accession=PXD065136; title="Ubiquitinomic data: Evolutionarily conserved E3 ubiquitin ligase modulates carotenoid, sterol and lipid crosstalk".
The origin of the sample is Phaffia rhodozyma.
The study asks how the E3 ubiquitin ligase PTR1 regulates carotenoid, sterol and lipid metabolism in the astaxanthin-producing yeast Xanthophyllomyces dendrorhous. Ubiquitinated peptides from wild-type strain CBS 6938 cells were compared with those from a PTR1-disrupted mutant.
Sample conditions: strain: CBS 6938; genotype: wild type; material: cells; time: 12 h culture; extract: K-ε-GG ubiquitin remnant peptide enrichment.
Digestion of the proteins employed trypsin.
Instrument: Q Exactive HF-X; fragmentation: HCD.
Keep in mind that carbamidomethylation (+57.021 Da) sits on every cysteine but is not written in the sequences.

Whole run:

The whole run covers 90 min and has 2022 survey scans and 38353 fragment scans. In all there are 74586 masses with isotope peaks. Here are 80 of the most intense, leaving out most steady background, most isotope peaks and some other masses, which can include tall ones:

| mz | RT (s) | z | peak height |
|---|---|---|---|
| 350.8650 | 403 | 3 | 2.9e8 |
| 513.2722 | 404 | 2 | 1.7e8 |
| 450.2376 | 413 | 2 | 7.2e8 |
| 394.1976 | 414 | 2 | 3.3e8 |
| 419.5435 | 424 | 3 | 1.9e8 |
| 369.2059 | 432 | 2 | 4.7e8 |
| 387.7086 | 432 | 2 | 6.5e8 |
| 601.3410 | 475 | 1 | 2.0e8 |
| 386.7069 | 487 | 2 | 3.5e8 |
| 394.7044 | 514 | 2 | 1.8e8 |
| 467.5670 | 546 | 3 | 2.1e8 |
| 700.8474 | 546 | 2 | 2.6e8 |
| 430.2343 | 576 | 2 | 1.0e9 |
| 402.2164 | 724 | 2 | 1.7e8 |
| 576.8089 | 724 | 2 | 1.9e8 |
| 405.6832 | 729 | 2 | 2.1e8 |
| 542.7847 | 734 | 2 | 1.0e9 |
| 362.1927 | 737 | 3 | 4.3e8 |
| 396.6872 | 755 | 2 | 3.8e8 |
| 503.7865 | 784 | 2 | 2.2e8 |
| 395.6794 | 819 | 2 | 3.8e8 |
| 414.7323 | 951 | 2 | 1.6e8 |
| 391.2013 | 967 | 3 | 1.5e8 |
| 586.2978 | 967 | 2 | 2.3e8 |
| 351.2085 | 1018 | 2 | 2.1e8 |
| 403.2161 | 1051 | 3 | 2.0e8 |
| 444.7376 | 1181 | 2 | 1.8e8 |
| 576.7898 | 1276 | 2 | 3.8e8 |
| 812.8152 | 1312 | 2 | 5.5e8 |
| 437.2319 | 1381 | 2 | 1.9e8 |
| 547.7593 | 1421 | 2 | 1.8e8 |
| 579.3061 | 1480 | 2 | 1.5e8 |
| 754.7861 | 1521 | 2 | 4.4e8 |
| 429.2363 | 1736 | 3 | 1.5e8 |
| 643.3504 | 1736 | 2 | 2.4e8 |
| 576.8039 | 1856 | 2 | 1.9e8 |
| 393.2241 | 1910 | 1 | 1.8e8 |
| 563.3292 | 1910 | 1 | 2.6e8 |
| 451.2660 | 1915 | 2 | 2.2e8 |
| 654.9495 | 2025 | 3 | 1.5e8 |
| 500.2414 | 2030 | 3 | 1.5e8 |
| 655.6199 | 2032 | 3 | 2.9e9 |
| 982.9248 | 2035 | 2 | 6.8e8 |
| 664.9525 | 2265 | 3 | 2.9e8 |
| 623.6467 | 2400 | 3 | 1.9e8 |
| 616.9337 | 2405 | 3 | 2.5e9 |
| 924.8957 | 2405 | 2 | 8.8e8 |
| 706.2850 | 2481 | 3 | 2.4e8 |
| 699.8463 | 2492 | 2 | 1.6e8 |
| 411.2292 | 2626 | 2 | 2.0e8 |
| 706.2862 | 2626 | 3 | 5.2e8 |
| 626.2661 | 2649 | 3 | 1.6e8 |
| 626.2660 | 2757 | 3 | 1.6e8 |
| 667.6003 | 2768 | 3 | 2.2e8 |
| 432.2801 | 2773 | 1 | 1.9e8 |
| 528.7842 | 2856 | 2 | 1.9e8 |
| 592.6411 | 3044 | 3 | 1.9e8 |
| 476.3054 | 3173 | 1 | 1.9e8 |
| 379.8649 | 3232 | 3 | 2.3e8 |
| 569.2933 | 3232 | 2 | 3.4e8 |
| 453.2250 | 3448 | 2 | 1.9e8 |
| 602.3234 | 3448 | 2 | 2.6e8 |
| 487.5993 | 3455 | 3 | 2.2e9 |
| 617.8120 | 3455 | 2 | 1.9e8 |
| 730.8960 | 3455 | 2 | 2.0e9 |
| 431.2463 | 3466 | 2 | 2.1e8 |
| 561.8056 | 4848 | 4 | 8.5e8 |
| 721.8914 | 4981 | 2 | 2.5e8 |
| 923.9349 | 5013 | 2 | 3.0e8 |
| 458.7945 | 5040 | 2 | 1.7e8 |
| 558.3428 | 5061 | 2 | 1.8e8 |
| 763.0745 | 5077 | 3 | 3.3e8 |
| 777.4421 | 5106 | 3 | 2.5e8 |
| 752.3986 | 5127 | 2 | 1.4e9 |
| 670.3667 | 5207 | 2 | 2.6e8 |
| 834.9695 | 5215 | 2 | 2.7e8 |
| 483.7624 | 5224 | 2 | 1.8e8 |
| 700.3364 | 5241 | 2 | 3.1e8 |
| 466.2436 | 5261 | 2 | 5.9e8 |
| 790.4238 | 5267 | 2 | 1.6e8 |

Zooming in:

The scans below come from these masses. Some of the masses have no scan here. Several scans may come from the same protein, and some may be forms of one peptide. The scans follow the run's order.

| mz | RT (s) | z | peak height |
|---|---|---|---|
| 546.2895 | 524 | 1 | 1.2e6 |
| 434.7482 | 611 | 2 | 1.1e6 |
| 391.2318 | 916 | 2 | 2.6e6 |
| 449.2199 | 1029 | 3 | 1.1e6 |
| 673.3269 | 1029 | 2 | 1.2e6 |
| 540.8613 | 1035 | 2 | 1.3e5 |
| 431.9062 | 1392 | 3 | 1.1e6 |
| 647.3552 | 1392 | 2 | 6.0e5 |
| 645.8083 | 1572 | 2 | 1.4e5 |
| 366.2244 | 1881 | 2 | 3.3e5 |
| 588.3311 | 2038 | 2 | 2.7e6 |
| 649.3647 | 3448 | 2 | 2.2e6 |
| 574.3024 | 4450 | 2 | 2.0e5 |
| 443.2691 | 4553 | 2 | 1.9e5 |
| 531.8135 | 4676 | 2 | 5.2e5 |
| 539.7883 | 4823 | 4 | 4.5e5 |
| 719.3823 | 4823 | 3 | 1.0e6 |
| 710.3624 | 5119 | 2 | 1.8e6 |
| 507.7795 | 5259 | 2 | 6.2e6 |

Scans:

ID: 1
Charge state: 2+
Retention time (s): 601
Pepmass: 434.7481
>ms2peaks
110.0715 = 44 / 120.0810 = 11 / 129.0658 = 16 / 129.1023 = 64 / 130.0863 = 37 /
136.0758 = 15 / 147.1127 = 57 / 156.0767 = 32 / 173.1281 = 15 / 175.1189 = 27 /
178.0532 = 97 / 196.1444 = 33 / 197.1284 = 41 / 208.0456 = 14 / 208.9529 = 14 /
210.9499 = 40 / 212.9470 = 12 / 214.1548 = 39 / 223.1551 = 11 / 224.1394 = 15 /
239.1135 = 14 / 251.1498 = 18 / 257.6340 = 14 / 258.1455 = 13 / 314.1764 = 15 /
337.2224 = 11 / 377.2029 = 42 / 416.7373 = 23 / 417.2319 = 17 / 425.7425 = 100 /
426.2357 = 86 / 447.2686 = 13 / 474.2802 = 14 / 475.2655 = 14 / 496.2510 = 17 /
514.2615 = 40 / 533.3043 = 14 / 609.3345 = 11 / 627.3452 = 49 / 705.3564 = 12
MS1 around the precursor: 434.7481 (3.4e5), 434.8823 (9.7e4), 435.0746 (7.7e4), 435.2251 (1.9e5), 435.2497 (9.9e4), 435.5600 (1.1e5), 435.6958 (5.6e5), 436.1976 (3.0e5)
Peptide: QILHTEK
Estimated confidence: 99%
Source protein: Saccharopine dehydrogenase (A0A0F7SZ29, Phaffia rhodozyma)
Matched peaks: 147.1127 is y_1; 377.2029 is y_3; 514.2615 is y_4; 257.6340 is y_4^2+; 627.3452 is y_5; 314.1764 is y_5^2+; 129.1023 is y_1-H2O; 130.0863 is y_1-NH3; 258.1455 is y_2-H2O; 496.2510 is y_4-H2O; 609.3345 is y_5-H2O; 224.1394 is b_2-H2O; 337.2224 is b_3-H2O; 474.2802 is b_4-H2O; 475.2655 is b_4-NH3; 705.3564 is b_6-NH3; 214.1548 is a_2; 425.7425 is p-H2O^2+; 426.2357 is p-NH3^2+; 223.1551 is internal LH-CO; 239.1135 is internal HT; 251.1498 is internal LH; 110.0715 is immonium H

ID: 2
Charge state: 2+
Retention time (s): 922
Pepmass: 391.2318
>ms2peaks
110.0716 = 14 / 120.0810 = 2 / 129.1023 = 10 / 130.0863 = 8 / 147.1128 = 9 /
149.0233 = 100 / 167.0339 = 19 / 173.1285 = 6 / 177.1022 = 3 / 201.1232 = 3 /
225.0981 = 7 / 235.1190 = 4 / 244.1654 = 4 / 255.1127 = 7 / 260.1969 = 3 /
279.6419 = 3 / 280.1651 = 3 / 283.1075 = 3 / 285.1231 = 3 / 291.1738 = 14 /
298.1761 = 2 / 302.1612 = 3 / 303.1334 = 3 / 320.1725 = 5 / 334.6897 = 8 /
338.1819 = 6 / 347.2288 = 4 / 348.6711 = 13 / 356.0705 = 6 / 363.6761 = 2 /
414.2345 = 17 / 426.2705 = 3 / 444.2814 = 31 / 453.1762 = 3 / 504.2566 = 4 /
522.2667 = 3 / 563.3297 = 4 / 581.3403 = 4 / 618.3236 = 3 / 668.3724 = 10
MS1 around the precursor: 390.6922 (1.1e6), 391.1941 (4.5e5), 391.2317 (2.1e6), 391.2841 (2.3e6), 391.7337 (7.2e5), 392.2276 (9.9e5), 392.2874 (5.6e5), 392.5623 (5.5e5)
Peptide: LSHPSIK
Estimated confidence: 99%
Source protein: Saccharopine dehydrogenase (A0A0F7SZ29, Phaffia rhodozyma)
Matched peaks: 147.1128 is y_1; 260.1969 is y_2; 347.2288 is y_3; 444.2814 is y_4; 581.3403 is y_5; 291.1738 is y_5^2+; 668.3724 is y_6; 334.6897 is y_6^2+; 201.1232 is b_2; 338.1819 is b_3; 522.2667 is b_5; 129.1023 is y_1-H2O; 130.0863 is y_1-NH3; 426.2705 is y_4-H2O; 563.3297 is y_5-H2O; 320.1725 is b_3-H2O; 504.2566 is b_5-H2O; 173.1285 is a_2; 280.1651 is internal PSI-H2O; 298.1761 is internal PSI; 110.0716 is immonium H

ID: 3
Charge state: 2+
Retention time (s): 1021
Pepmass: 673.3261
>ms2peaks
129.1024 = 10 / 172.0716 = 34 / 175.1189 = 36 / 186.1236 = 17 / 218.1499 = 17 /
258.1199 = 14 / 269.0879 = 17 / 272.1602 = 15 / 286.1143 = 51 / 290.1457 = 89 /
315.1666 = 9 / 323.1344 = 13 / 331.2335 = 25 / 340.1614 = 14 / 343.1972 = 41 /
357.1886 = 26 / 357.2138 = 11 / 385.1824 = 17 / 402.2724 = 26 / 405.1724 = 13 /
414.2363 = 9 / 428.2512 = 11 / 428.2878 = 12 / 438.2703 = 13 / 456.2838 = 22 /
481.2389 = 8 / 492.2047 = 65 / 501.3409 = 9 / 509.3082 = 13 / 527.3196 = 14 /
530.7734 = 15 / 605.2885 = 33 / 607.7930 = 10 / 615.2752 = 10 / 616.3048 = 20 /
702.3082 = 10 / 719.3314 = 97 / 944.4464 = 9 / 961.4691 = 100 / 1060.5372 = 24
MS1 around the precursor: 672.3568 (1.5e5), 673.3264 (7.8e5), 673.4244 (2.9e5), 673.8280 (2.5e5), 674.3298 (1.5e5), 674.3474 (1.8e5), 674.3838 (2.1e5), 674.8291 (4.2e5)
Peptide: GNNVK(gg)NISDDR
Estimated confidence: 99%
Source protein: Ubiquitin-conjugating enzyme E2 1 (A0A0F7SW27, Phaffia rhodozyma)
Matched peaks: 175.1189 is y_1; 290.1457 is y_2; 405.1724 is y_3; 492.2047 is y_4; 605.2885 is y_5; 719.3314 is y_6; 961.4691 is y_7; 481.2389 is y_7^2+; 1060.5372 is y_8; 530.7734 is y_8^2+; 172.0716 is b_2; 286.1143 is b_3; 385.1824 is b_4; 702.3082 is y_6-NH3; 944.4464 is y_7-NH3; 269.0879 is b_3-NH3; 258.1199 is a_3; 357.1886 is a_4; 315.1666 is internal NIS

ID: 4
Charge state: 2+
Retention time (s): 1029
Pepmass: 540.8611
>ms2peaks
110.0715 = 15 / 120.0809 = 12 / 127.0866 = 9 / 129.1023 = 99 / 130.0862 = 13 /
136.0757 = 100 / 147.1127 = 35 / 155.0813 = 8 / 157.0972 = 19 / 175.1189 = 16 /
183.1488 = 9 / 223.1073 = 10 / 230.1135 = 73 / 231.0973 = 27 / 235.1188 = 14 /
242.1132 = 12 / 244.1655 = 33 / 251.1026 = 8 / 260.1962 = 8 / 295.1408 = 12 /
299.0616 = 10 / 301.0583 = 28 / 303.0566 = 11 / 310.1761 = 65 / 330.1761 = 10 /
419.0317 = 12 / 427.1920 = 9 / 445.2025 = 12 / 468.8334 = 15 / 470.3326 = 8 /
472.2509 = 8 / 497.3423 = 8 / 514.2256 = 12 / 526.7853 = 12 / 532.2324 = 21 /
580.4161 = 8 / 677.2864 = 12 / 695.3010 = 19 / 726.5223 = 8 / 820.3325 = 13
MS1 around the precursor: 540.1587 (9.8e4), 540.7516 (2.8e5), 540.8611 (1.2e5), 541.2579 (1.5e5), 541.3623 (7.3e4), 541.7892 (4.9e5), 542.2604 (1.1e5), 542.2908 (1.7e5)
Peptide: SGPIKKPIIK
Estimated confidence: 90%
Source protein: RRM motif-containing protein (A0A0F7SMF2, Phaffia rhodozyma)
Matched peaks: 147.1127 is y_1; 260.1962 is y_2; 470.3326 is y_4; 726.5223 is y_6; 468.8334 is y_8^2+; 497.3423 is y_9^2+; 242.1132 is b_3; 129.1023 is y_1-H2O; 130.0862 is y_1-NH3

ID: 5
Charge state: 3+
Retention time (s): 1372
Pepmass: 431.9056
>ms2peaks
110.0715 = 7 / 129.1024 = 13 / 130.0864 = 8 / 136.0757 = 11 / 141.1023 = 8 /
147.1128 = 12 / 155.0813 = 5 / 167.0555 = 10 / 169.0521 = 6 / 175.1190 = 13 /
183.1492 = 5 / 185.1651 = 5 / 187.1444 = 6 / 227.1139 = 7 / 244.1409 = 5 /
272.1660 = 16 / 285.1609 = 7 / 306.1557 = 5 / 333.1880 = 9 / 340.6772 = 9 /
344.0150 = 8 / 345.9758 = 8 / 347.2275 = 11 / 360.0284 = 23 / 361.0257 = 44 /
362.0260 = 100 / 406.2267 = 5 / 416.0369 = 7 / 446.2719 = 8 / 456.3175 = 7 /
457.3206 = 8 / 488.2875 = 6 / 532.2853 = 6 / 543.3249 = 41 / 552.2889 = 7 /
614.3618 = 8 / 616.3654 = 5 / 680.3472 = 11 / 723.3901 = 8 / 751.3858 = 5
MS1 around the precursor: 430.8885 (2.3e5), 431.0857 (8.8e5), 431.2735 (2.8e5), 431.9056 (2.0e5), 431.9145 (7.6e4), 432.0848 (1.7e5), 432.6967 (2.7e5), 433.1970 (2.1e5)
Peptide: SRPGPGQAPLSAR
Estimated confidence: 99%
Source protein: RRM motif-containing protein (A0A0F7SMF2, Phaffia rhodozyma)
Matched peaks: 175.1190 is y_1; 333.1880 is y_3; 446.2719 is y_4; 543.3249 is y_5; 272.1660 is y_5^2+; 614.3618 is y_6; 244.1409 is b_2; 552.2889 is b_6; 680.3472 is b_7; 340.6772 is b_7^2+; 751.3858 is b_8; 227.1139 is b_2-NH3; 723.3901 is a_8

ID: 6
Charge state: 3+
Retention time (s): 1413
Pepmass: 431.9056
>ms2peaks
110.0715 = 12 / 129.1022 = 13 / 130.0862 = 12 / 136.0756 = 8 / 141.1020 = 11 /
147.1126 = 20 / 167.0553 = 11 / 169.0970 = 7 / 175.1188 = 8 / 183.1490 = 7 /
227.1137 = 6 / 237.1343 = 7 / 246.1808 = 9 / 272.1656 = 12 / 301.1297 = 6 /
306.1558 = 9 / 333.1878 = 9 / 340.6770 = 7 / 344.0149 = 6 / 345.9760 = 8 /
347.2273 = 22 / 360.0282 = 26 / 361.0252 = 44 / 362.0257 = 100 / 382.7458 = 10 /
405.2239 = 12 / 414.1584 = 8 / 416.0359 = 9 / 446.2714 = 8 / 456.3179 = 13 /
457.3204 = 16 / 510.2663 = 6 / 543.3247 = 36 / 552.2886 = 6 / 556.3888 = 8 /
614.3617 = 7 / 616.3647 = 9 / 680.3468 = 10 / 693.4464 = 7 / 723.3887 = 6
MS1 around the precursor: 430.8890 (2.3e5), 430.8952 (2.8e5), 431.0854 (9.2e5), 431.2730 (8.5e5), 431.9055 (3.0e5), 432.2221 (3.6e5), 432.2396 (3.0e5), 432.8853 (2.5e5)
The same precursor as scan 5. Shared peaks include that scan's b_7, b_7^2+, y_1, y_3, y_4, y_5, y_5^2+ and y_6.
Peptide: SRPGPGQAPLSAR
Estimated confidence: 99%
Source protein: RRM motif-containing protein (A0A0F7SMF2, Phaffia rhodozyma)
Matched peaks: 175.1188 is y_1; 333.1878 is y_3; 446.2714 is y_4; 543.3247 is y_5; 272.1656 is y_5^2+; 614.3617 is y_6; 552.2886 is b_6; 680.3468 is b_7; 340.6770 is b_7^2+; 227.1137 is b_2-NH3

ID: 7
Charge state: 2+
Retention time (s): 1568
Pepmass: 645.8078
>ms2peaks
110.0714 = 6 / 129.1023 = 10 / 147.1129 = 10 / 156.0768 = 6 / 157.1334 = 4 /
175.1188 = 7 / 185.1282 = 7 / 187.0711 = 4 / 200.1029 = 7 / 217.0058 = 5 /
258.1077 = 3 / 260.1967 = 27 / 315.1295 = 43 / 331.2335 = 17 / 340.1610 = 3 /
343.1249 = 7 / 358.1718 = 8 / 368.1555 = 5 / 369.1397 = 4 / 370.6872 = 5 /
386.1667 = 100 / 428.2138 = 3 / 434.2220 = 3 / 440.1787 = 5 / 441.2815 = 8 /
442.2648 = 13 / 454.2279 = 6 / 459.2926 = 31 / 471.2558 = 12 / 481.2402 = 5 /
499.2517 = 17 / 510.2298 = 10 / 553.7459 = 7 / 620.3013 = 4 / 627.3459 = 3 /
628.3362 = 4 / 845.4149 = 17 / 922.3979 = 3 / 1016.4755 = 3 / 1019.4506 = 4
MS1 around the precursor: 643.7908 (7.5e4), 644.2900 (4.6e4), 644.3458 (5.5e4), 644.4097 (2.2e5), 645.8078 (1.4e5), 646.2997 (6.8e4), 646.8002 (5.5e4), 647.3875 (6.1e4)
Peptide: unknown

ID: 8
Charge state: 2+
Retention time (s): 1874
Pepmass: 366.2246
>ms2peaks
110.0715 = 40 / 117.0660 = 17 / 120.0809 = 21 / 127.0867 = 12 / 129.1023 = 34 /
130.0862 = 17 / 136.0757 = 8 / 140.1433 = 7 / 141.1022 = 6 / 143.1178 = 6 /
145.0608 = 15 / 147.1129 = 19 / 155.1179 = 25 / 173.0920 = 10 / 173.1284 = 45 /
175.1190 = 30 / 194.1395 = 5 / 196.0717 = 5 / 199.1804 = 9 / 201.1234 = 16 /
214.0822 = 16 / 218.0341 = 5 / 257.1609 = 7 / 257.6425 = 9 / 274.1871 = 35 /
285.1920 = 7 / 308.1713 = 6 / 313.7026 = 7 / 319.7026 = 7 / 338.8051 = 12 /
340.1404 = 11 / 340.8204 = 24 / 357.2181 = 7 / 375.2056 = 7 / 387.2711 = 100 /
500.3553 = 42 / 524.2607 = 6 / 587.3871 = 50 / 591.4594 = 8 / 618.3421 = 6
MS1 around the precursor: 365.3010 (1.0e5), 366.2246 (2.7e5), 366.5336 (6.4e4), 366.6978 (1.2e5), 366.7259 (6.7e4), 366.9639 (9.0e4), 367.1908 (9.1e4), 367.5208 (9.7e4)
Peptide: GSSLLVR
Estimated confidence: 90%
Source protein: RRM motif-containing protein (A0A0F7SMF2, Phaffia rhodozyma)
Matched peaks: 175.1190 is y_1; 274.1871 is y_2; 387.2711 is y_3; 500.3553 is y_4; 587.3871 is y_5; 145.0608 is b_2; 257.1609 is y_2-NH3; 285.1920 is y_5-H2O^2+; 214.0822 is b_3-H2O; 117.0660 is a_2; 357.2181 is p-H2O^2+; 173.1284 is internal SL-CO; 201.1234 is internal SL

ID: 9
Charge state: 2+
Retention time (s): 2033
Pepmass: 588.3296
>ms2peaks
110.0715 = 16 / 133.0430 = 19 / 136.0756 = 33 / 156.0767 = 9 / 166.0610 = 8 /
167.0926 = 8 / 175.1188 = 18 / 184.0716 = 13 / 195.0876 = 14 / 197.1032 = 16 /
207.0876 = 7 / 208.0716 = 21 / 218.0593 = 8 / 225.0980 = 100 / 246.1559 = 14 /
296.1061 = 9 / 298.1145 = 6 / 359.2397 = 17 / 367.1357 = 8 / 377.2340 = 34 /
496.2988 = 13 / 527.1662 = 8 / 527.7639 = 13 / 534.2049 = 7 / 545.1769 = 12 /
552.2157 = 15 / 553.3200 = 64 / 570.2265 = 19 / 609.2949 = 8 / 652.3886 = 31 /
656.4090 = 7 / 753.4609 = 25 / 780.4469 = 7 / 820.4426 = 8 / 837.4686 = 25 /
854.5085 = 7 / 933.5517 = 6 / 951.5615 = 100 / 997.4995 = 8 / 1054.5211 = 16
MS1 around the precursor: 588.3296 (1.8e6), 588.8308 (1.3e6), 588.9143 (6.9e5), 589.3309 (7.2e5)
Peptide: SHPTPPVTALR
Estimated confidence: 99%
Source protein: RRM motif-containing protein (A0A0F7SMF2, Phaffia rhodozyma)
Matched peaks: 175.1188 is y_1; 359.2397 is y_3; 656.4090 is y_6; 753.4609 is y_7; 377.2340 is y_7^2+; 854.5085 is y_8; 951.5615 is y_9; 225.0980 is b_2; 933.5517 is y_9-H2O; 207.0876 is b_2-H2O; 197.1032 is a_2; 110.0715 is immonium H

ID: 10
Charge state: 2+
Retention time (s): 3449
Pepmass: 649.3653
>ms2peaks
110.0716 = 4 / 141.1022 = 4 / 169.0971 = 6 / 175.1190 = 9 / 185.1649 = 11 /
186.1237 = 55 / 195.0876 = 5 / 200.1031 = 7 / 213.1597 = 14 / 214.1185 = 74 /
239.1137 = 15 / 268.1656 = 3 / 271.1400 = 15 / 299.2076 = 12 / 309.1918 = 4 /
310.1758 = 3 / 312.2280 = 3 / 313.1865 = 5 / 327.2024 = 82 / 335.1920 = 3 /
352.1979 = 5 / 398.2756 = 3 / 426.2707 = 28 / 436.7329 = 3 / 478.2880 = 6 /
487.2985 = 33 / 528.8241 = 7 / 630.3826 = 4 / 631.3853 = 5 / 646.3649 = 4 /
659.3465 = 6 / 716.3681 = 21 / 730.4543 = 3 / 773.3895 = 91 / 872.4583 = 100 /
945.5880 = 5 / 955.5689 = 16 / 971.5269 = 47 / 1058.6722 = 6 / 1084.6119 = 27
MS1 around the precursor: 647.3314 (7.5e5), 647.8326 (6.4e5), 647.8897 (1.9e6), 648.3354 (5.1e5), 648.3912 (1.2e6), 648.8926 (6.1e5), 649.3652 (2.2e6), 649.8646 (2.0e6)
Peptide: NVLVVGGGDGGVVR
Estimated confidence: 99%
Source protein: Saccharopine dehydrogenase (A0A0F7SZ29, Phaffia rhodozyma)
Matched peaks: 175.1190 is y_1; 487.2985 is y_5; 659.3465 is y_7; 716.3681 is y_8; 773.3895 is y_9; 872.4583 is y_10; 436.7329 is y_10^2+; 971.5269 is y_11; 1084.6119 is y_12; 214.1185 is b_2; 327.2024 is b_3; 426.2707 is b_4; 309.1918 is b_3-H2O; 310.1758 is b_3-NH3; 186.1237 is a_2; 299.2076 is a_3; 398.2756 is a_4; 185.1649 is internal VL-CO; 213.1597 is internal VL; 271.1400 is internal VGGG; 312.2280 is internal VLV; 313.1865 is internal VVGG

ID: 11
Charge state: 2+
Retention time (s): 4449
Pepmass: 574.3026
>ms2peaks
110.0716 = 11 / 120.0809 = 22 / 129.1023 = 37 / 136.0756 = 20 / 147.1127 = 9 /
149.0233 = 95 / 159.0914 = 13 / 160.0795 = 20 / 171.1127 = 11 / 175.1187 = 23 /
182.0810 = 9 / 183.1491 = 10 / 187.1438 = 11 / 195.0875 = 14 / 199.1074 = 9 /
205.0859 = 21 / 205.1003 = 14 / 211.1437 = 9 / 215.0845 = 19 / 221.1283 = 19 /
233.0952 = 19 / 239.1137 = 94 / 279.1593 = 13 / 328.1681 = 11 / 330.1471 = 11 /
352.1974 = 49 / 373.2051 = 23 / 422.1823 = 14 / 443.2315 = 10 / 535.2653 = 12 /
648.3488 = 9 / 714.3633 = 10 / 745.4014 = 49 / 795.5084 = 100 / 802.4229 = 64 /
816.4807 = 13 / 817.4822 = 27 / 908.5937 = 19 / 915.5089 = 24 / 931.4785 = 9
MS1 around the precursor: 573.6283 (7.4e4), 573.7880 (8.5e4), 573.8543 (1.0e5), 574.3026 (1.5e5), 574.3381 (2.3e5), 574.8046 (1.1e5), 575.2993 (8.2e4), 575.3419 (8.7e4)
Peptide: MTIGPLISCR
Estimated confidence: 99%
Source protein: RRM motif-containing protein (A0A0F7SMF2, Phaffia rhodozyma)
Matched peaks: 175.1187 is y_1; 422.1823 is y_3; 535.2653 is y_4; 648.3488 is y_5; 745.4014 is y_6; 373.2051 is y_6^2+; 802.4229 is y_7; 915.5089 is y_8; 233.0952 is b_2; 215.0845 is b_2-H2O; 328.1681 is b_3-H2O; 205.1003 is a_2

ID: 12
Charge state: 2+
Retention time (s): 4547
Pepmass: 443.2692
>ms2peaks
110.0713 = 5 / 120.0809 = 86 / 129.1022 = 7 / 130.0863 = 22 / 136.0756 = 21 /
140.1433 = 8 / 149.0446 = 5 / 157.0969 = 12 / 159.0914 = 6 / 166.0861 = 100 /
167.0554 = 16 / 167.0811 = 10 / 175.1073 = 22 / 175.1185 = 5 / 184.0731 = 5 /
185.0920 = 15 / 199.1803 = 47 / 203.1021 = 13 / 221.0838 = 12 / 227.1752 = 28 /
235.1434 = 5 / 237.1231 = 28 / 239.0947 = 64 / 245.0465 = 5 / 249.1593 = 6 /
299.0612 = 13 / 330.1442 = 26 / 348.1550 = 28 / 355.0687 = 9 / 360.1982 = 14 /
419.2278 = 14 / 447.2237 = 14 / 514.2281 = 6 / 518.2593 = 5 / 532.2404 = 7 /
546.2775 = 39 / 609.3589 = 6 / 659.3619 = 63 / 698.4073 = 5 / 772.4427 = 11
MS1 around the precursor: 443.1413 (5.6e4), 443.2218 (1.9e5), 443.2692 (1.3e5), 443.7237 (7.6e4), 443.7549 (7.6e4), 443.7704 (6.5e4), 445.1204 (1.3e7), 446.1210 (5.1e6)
Peptide: LLLWQGR
Estimated confidence: 99%
Source protein: Uncharacterized conserved protein, contains TPR repeats (A0A0F7SP13, Phaffia rhodozyma)
Matched peaks: 175.1185 is y_1; 360.1982 is y_3; 546.2775 is y_4; 659.3619 is y_5; 772.4427 is y_6; 227.1752 is b_2; 199.1803 is a_2; 159.0914 is immonium W

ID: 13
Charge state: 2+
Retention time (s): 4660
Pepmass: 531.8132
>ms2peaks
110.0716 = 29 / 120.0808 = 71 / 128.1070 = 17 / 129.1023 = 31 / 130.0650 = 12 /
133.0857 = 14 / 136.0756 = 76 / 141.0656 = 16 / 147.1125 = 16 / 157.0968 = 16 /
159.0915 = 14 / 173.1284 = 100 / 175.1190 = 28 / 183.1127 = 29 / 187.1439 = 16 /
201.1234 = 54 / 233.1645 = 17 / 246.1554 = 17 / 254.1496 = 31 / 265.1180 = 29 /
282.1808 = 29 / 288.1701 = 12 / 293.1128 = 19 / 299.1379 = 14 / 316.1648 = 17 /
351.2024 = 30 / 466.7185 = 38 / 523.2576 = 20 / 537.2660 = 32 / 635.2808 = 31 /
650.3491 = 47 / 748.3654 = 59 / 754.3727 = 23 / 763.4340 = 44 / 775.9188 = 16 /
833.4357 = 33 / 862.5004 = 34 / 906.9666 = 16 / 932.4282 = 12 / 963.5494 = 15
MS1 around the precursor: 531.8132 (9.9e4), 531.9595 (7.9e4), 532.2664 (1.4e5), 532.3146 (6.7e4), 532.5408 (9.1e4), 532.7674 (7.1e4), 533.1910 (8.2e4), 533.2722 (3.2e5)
Peptide: VTVLIADGFK
Estimated confidence: 99%
Source protein: Saccharopine dehydrogenase (A0A0F7SZ29, Phaffia rhodozyma)
Matched peaks: 147.1125 is y_1; 351.2024 is y_3; 537.2660 is y_5; 650.3491 is y_6; 763.4340 is y_7; 862.5004 is y_8; 963.5494 is y_9; 201.1234 is b_2; 129.1023 is y_1-H2O; 183.1127 is b_2-H2O; 282.1808 is b_3-H2O; 173.1284 is a_2; 120.0808 is immonium F

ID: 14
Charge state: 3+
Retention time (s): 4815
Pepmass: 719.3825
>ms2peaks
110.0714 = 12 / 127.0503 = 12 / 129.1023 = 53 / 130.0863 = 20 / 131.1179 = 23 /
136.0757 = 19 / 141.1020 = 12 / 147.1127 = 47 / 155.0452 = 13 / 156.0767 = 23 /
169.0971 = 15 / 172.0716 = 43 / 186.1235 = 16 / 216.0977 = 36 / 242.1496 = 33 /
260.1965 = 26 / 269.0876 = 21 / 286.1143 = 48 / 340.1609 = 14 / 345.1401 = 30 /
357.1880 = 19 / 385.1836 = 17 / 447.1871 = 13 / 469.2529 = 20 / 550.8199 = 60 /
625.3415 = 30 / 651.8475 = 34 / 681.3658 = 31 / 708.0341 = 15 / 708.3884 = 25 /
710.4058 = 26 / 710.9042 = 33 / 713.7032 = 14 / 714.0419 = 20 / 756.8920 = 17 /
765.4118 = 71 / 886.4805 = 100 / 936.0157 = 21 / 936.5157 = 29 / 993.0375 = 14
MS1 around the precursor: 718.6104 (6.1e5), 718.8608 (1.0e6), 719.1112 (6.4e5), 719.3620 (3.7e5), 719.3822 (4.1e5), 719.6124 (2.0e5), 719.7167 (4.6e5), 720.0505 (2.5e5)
Relative to scan 3, this peptide measures about 810.49 Da heavier. Recurring here: that scan's b_2, b_3 and b_4. Shifted by that mass, divided by the ion's charge: that scan's y_7^2+ to 886.4805 (y_14^2+ here), y_8^2+ to 936.0157 (y_15^2+ here).
Peptide: GNNVK(gg)NISDDRVVEELLK
Estimated confidence: 99%
Source protein: Ubiquitin-conjugating enzyme E2 1 (A0A0F7SW27, Phaffia rhodozyma)
Matched peaks: 147.1127 is y_1; 260.1965 is y_2; 550.8199 is y_9^2+; 651.8475 is y_11^2+; 708.3884 is y_12^2+; 765.4118 is y_13^2+; 886.4805 is y_14^2+; 936.0157 is y_15^2+; 993.0375 is y_16^2+; 172.0716 is b_2; 286.1143 is b_3; 385.1836 is b_4; 129.1023 is y_1-H2O; 130.0863 is y_1-NH3; 756.8920 is y_13-NH3^2+; 155.0452 is b_2-NH3; 269.0876 is b_3-NH3; 357.1880 is a_4; 713.7032 is p-NH3^3+; 714.0419 is p-NH3^3+ iso1; 936.5157 is y_15^2+ iso1

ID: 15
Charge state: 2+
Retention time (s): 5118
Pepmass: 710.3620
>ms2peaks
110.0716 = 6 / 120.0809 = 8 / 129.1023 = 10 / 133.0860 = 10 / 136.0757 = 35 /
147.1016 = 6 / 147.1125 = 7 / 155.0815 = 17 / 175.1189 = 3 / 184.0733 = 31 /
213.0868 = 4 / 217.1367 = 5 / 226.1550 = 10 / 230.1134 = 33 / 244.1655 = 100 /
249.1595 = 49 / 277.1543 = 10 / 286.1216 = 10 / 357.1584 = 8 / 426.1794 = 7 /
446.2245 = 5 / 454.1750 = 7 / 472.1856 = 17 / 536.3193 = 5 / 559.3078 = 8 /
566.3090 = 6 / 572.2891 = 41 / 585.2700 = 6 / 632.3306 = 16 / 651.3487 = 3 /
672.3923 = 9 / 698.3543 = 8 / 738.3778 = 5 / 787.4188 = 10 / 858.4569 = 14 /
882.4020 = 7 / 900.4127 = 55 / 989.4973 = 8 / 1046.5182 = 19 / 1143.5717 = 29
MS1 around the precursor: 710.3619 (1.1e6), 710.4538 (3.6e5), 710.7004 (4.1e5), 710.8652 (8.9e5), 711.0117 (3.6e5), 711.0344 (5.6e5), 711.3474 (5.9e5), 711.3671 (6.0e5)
Peptide: YLPGMADILSDPK
Estimated confidence: 99%
Source protein: Saccharopine dehydrogenase (A0A0F7SZ29, Phaffia rhodozyma)
Matched peaks: 147.1125 is y_1; 244.1655 is y_2; 446.2245 is y_4; 559.3078 is y_5; 672.3923 is y_6; 787.4188 is y_7; 858.4569 is y_8; 989.4973 is y_9; 1046.5182 is y_10; 1143.5717 is y_11; 572.2891 is y_11^2+; 277.1543 is b_2; 129.1023 is y_1-H2O; 226.1550 is y_2-H2O; 249.1595 is a_2; 155.0815 is internal PG; 213.0868 is internal DP; 286.1216 is internal PGM; 357.1584 is internal PGMA; 472.1856 is internal PGMAD; 585.2700 is internal PGMADI; 136.0757 is immonium Y

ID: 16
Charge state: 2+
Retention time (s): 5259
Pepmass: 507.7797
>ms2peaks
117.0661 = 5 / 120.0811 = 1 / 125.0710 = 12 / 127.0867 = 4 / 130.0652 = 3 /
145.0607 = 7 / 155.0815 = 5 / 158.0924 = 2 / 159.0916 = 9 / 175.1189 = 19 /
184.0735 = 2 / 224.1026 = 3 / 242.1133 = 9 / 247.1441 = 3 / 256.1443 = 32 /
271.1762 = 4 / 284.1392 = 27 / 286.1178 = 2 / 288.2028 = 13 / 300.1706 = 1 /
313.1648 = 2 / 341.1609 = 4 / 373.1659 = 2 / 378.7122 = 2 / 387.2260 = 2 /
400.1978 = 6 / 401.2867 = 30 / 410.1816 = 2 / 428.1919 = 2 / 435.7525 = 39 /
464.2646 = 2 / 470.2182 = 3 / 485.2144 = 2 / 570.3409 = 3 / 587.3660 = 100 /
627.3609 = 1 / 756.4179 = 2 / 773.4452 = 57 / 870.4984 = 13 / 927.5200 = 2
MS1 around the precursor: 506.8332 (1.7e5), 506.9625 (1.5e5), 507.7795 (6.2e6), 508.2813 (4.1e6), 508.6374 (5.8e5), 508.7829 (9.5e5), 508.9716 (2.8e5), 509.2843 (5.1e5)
Peptide: SGPWWLLR
Estimated confidence: 99%
Source protein: Uncharacterized conserved protein, contains TPR repeats (A0A0F7SP13, Phaffia rhodozyma)
Matched peaks: 175.1189 is y_1; 288.2028 is y_2; 401.2867 is y_3; 587.3660 is y_4; 773.4452 is y_5; 387.2260 is y_5^2+; 870.4984 is y_6; 435.7525 is y_6^2+; 927.5200 is y_7; 464.2646 is y_7^2+; 145.0607 is b_2; 242.1133 is b_3; 428.1919 is b_4; 158.0924 is y_1-NH3; 271.1762 is y_2-NH3; 570.3409 is y_4-NH3; 756.4179 is y_5-NH3; 378.7122 is y_5-NH3^2+; 224.1026 is b_3-H2O; 410.1816 is b_4-H2O; 117.0661 is a_2; 400.1978 is a_4; 127.0867 is internal GP-CO; 155.0815 is internal GP; 256.1443 is internal PW-CO; 284.1392 is internal PW; 300.1706 is internal WL; 341.1609 is internal GPW; 373.1659 is internal WW; 470.2182 is internal PWW; 159.0916 is immonium W

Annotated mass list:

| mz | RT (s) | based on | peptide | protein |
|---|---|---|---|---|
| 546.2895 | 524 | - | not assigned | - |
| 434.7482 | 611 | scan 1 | QILHTEK | Saccharopine dehydrogenase (A0A0F7SZ29) |
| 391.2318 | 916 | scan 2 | LSHPSIK | Saccharopine dehydrogenase (A0A0F7SZ29) |
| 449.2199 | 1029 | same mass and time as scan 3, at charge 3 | GNNVK(gg)NISDDR | Ubiquitin-conjugating enzyme E2 1 (A0A0F7SW27) |
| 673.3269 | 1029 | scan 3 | GNNVK(gg)NISDDR | Ubiquitin-conjugating enzyme E2 1 (A0A0F7SW27) |
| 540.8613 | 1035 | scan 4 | SGPIKKPIIK | RRM motif-containing protein (A0A0F7SMF2) |
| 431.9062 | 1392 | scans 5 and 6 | SRPGPGQAPLSAR | RRM motif-containing protein (A0A0F7SMF2) |
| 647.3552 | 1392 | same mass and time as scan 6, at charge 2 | SRPGPGQAPLSAR | RRM motif-containing protein (A0A0F7SMF2) |
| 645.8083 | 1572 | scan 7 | not assigned | - |
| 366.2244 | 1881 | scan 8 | GSSLLVR | RRM motif-containing protein (A0A0F7SMF2) |
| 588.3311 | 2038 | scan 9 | SHPTPPVTALR | RRM motif-containing protein (A0A0F7SMF2) |
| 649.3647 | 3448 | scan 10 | NVLVVGGGDGGVVR | Saccharopine dehydrogenase (A0A0F7SZ29) |
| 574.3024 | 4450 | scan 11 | MTIGPLISCR | RRM motif-containing protein (A0A0F7SMF2) |
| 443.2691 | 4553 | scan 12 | LLLWQGR | Uncharacterized conserved protein, contains TPR repeats (A0A0F7SP13) |
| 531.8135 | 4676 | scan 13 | VTVLIADGFK | Saccharopine dehydrogenase (A0A0F7SZ29) |
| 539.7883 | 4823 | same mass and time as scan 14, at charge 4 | GNNVK(gg)NISDDRVVEELLK | Ubiquitin-conjugating enzyme E2 1 (A0A0F7SW27) |
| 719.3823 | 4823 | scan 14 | GNNVK(gg)NISDDRVVEELLK | Ubiquitin-conjugating enzyme E2 1 (A0A0F7SW27) |
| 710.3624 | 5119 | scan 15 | YLPGMADILSDPK | Saccharopine dehydrogenase (A0A0F7SZ29) |
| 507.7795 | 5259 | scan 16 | SGPWWLLR | Uncharacterized conserved protein, contains TPR repeats (A0A0F7SP13) |

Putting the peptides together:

- Scans 1, 2, 10, 13 and 15: 5 peptides of Saccharopine dehydrogenase (A0A0F7SZ29, Phaffia rhodozyma). These scans cover residues 4-10, 32-38, 89-102 and 129-151 of its 758 residues.
- Scans 3 and 14: 2 peptides of Ubiquitin-conjugating enzyme E2 1 (A0A0F7SW27, Phaffia rhodozyma). These scans cover residues 202-219 of its 219 residues.
- Scans 4, 5, 6, 8, 9 and 11: 5 peptides of RRM motif-containing protein (A0A0F7SMF2, Phaffia rhodozyma). These scans cover residues 15-25, 49-55, 72-81, 180-192 and 241-250 of its 268 residues.
- Scans 12 and 16: 2 peptides of Uncharacterized conserved protein, contains TPR repeats (A0A0F7SP13, Phaffia rhodozyma). These scans cover residues 188-195 and 887-893 of its 1004 residues.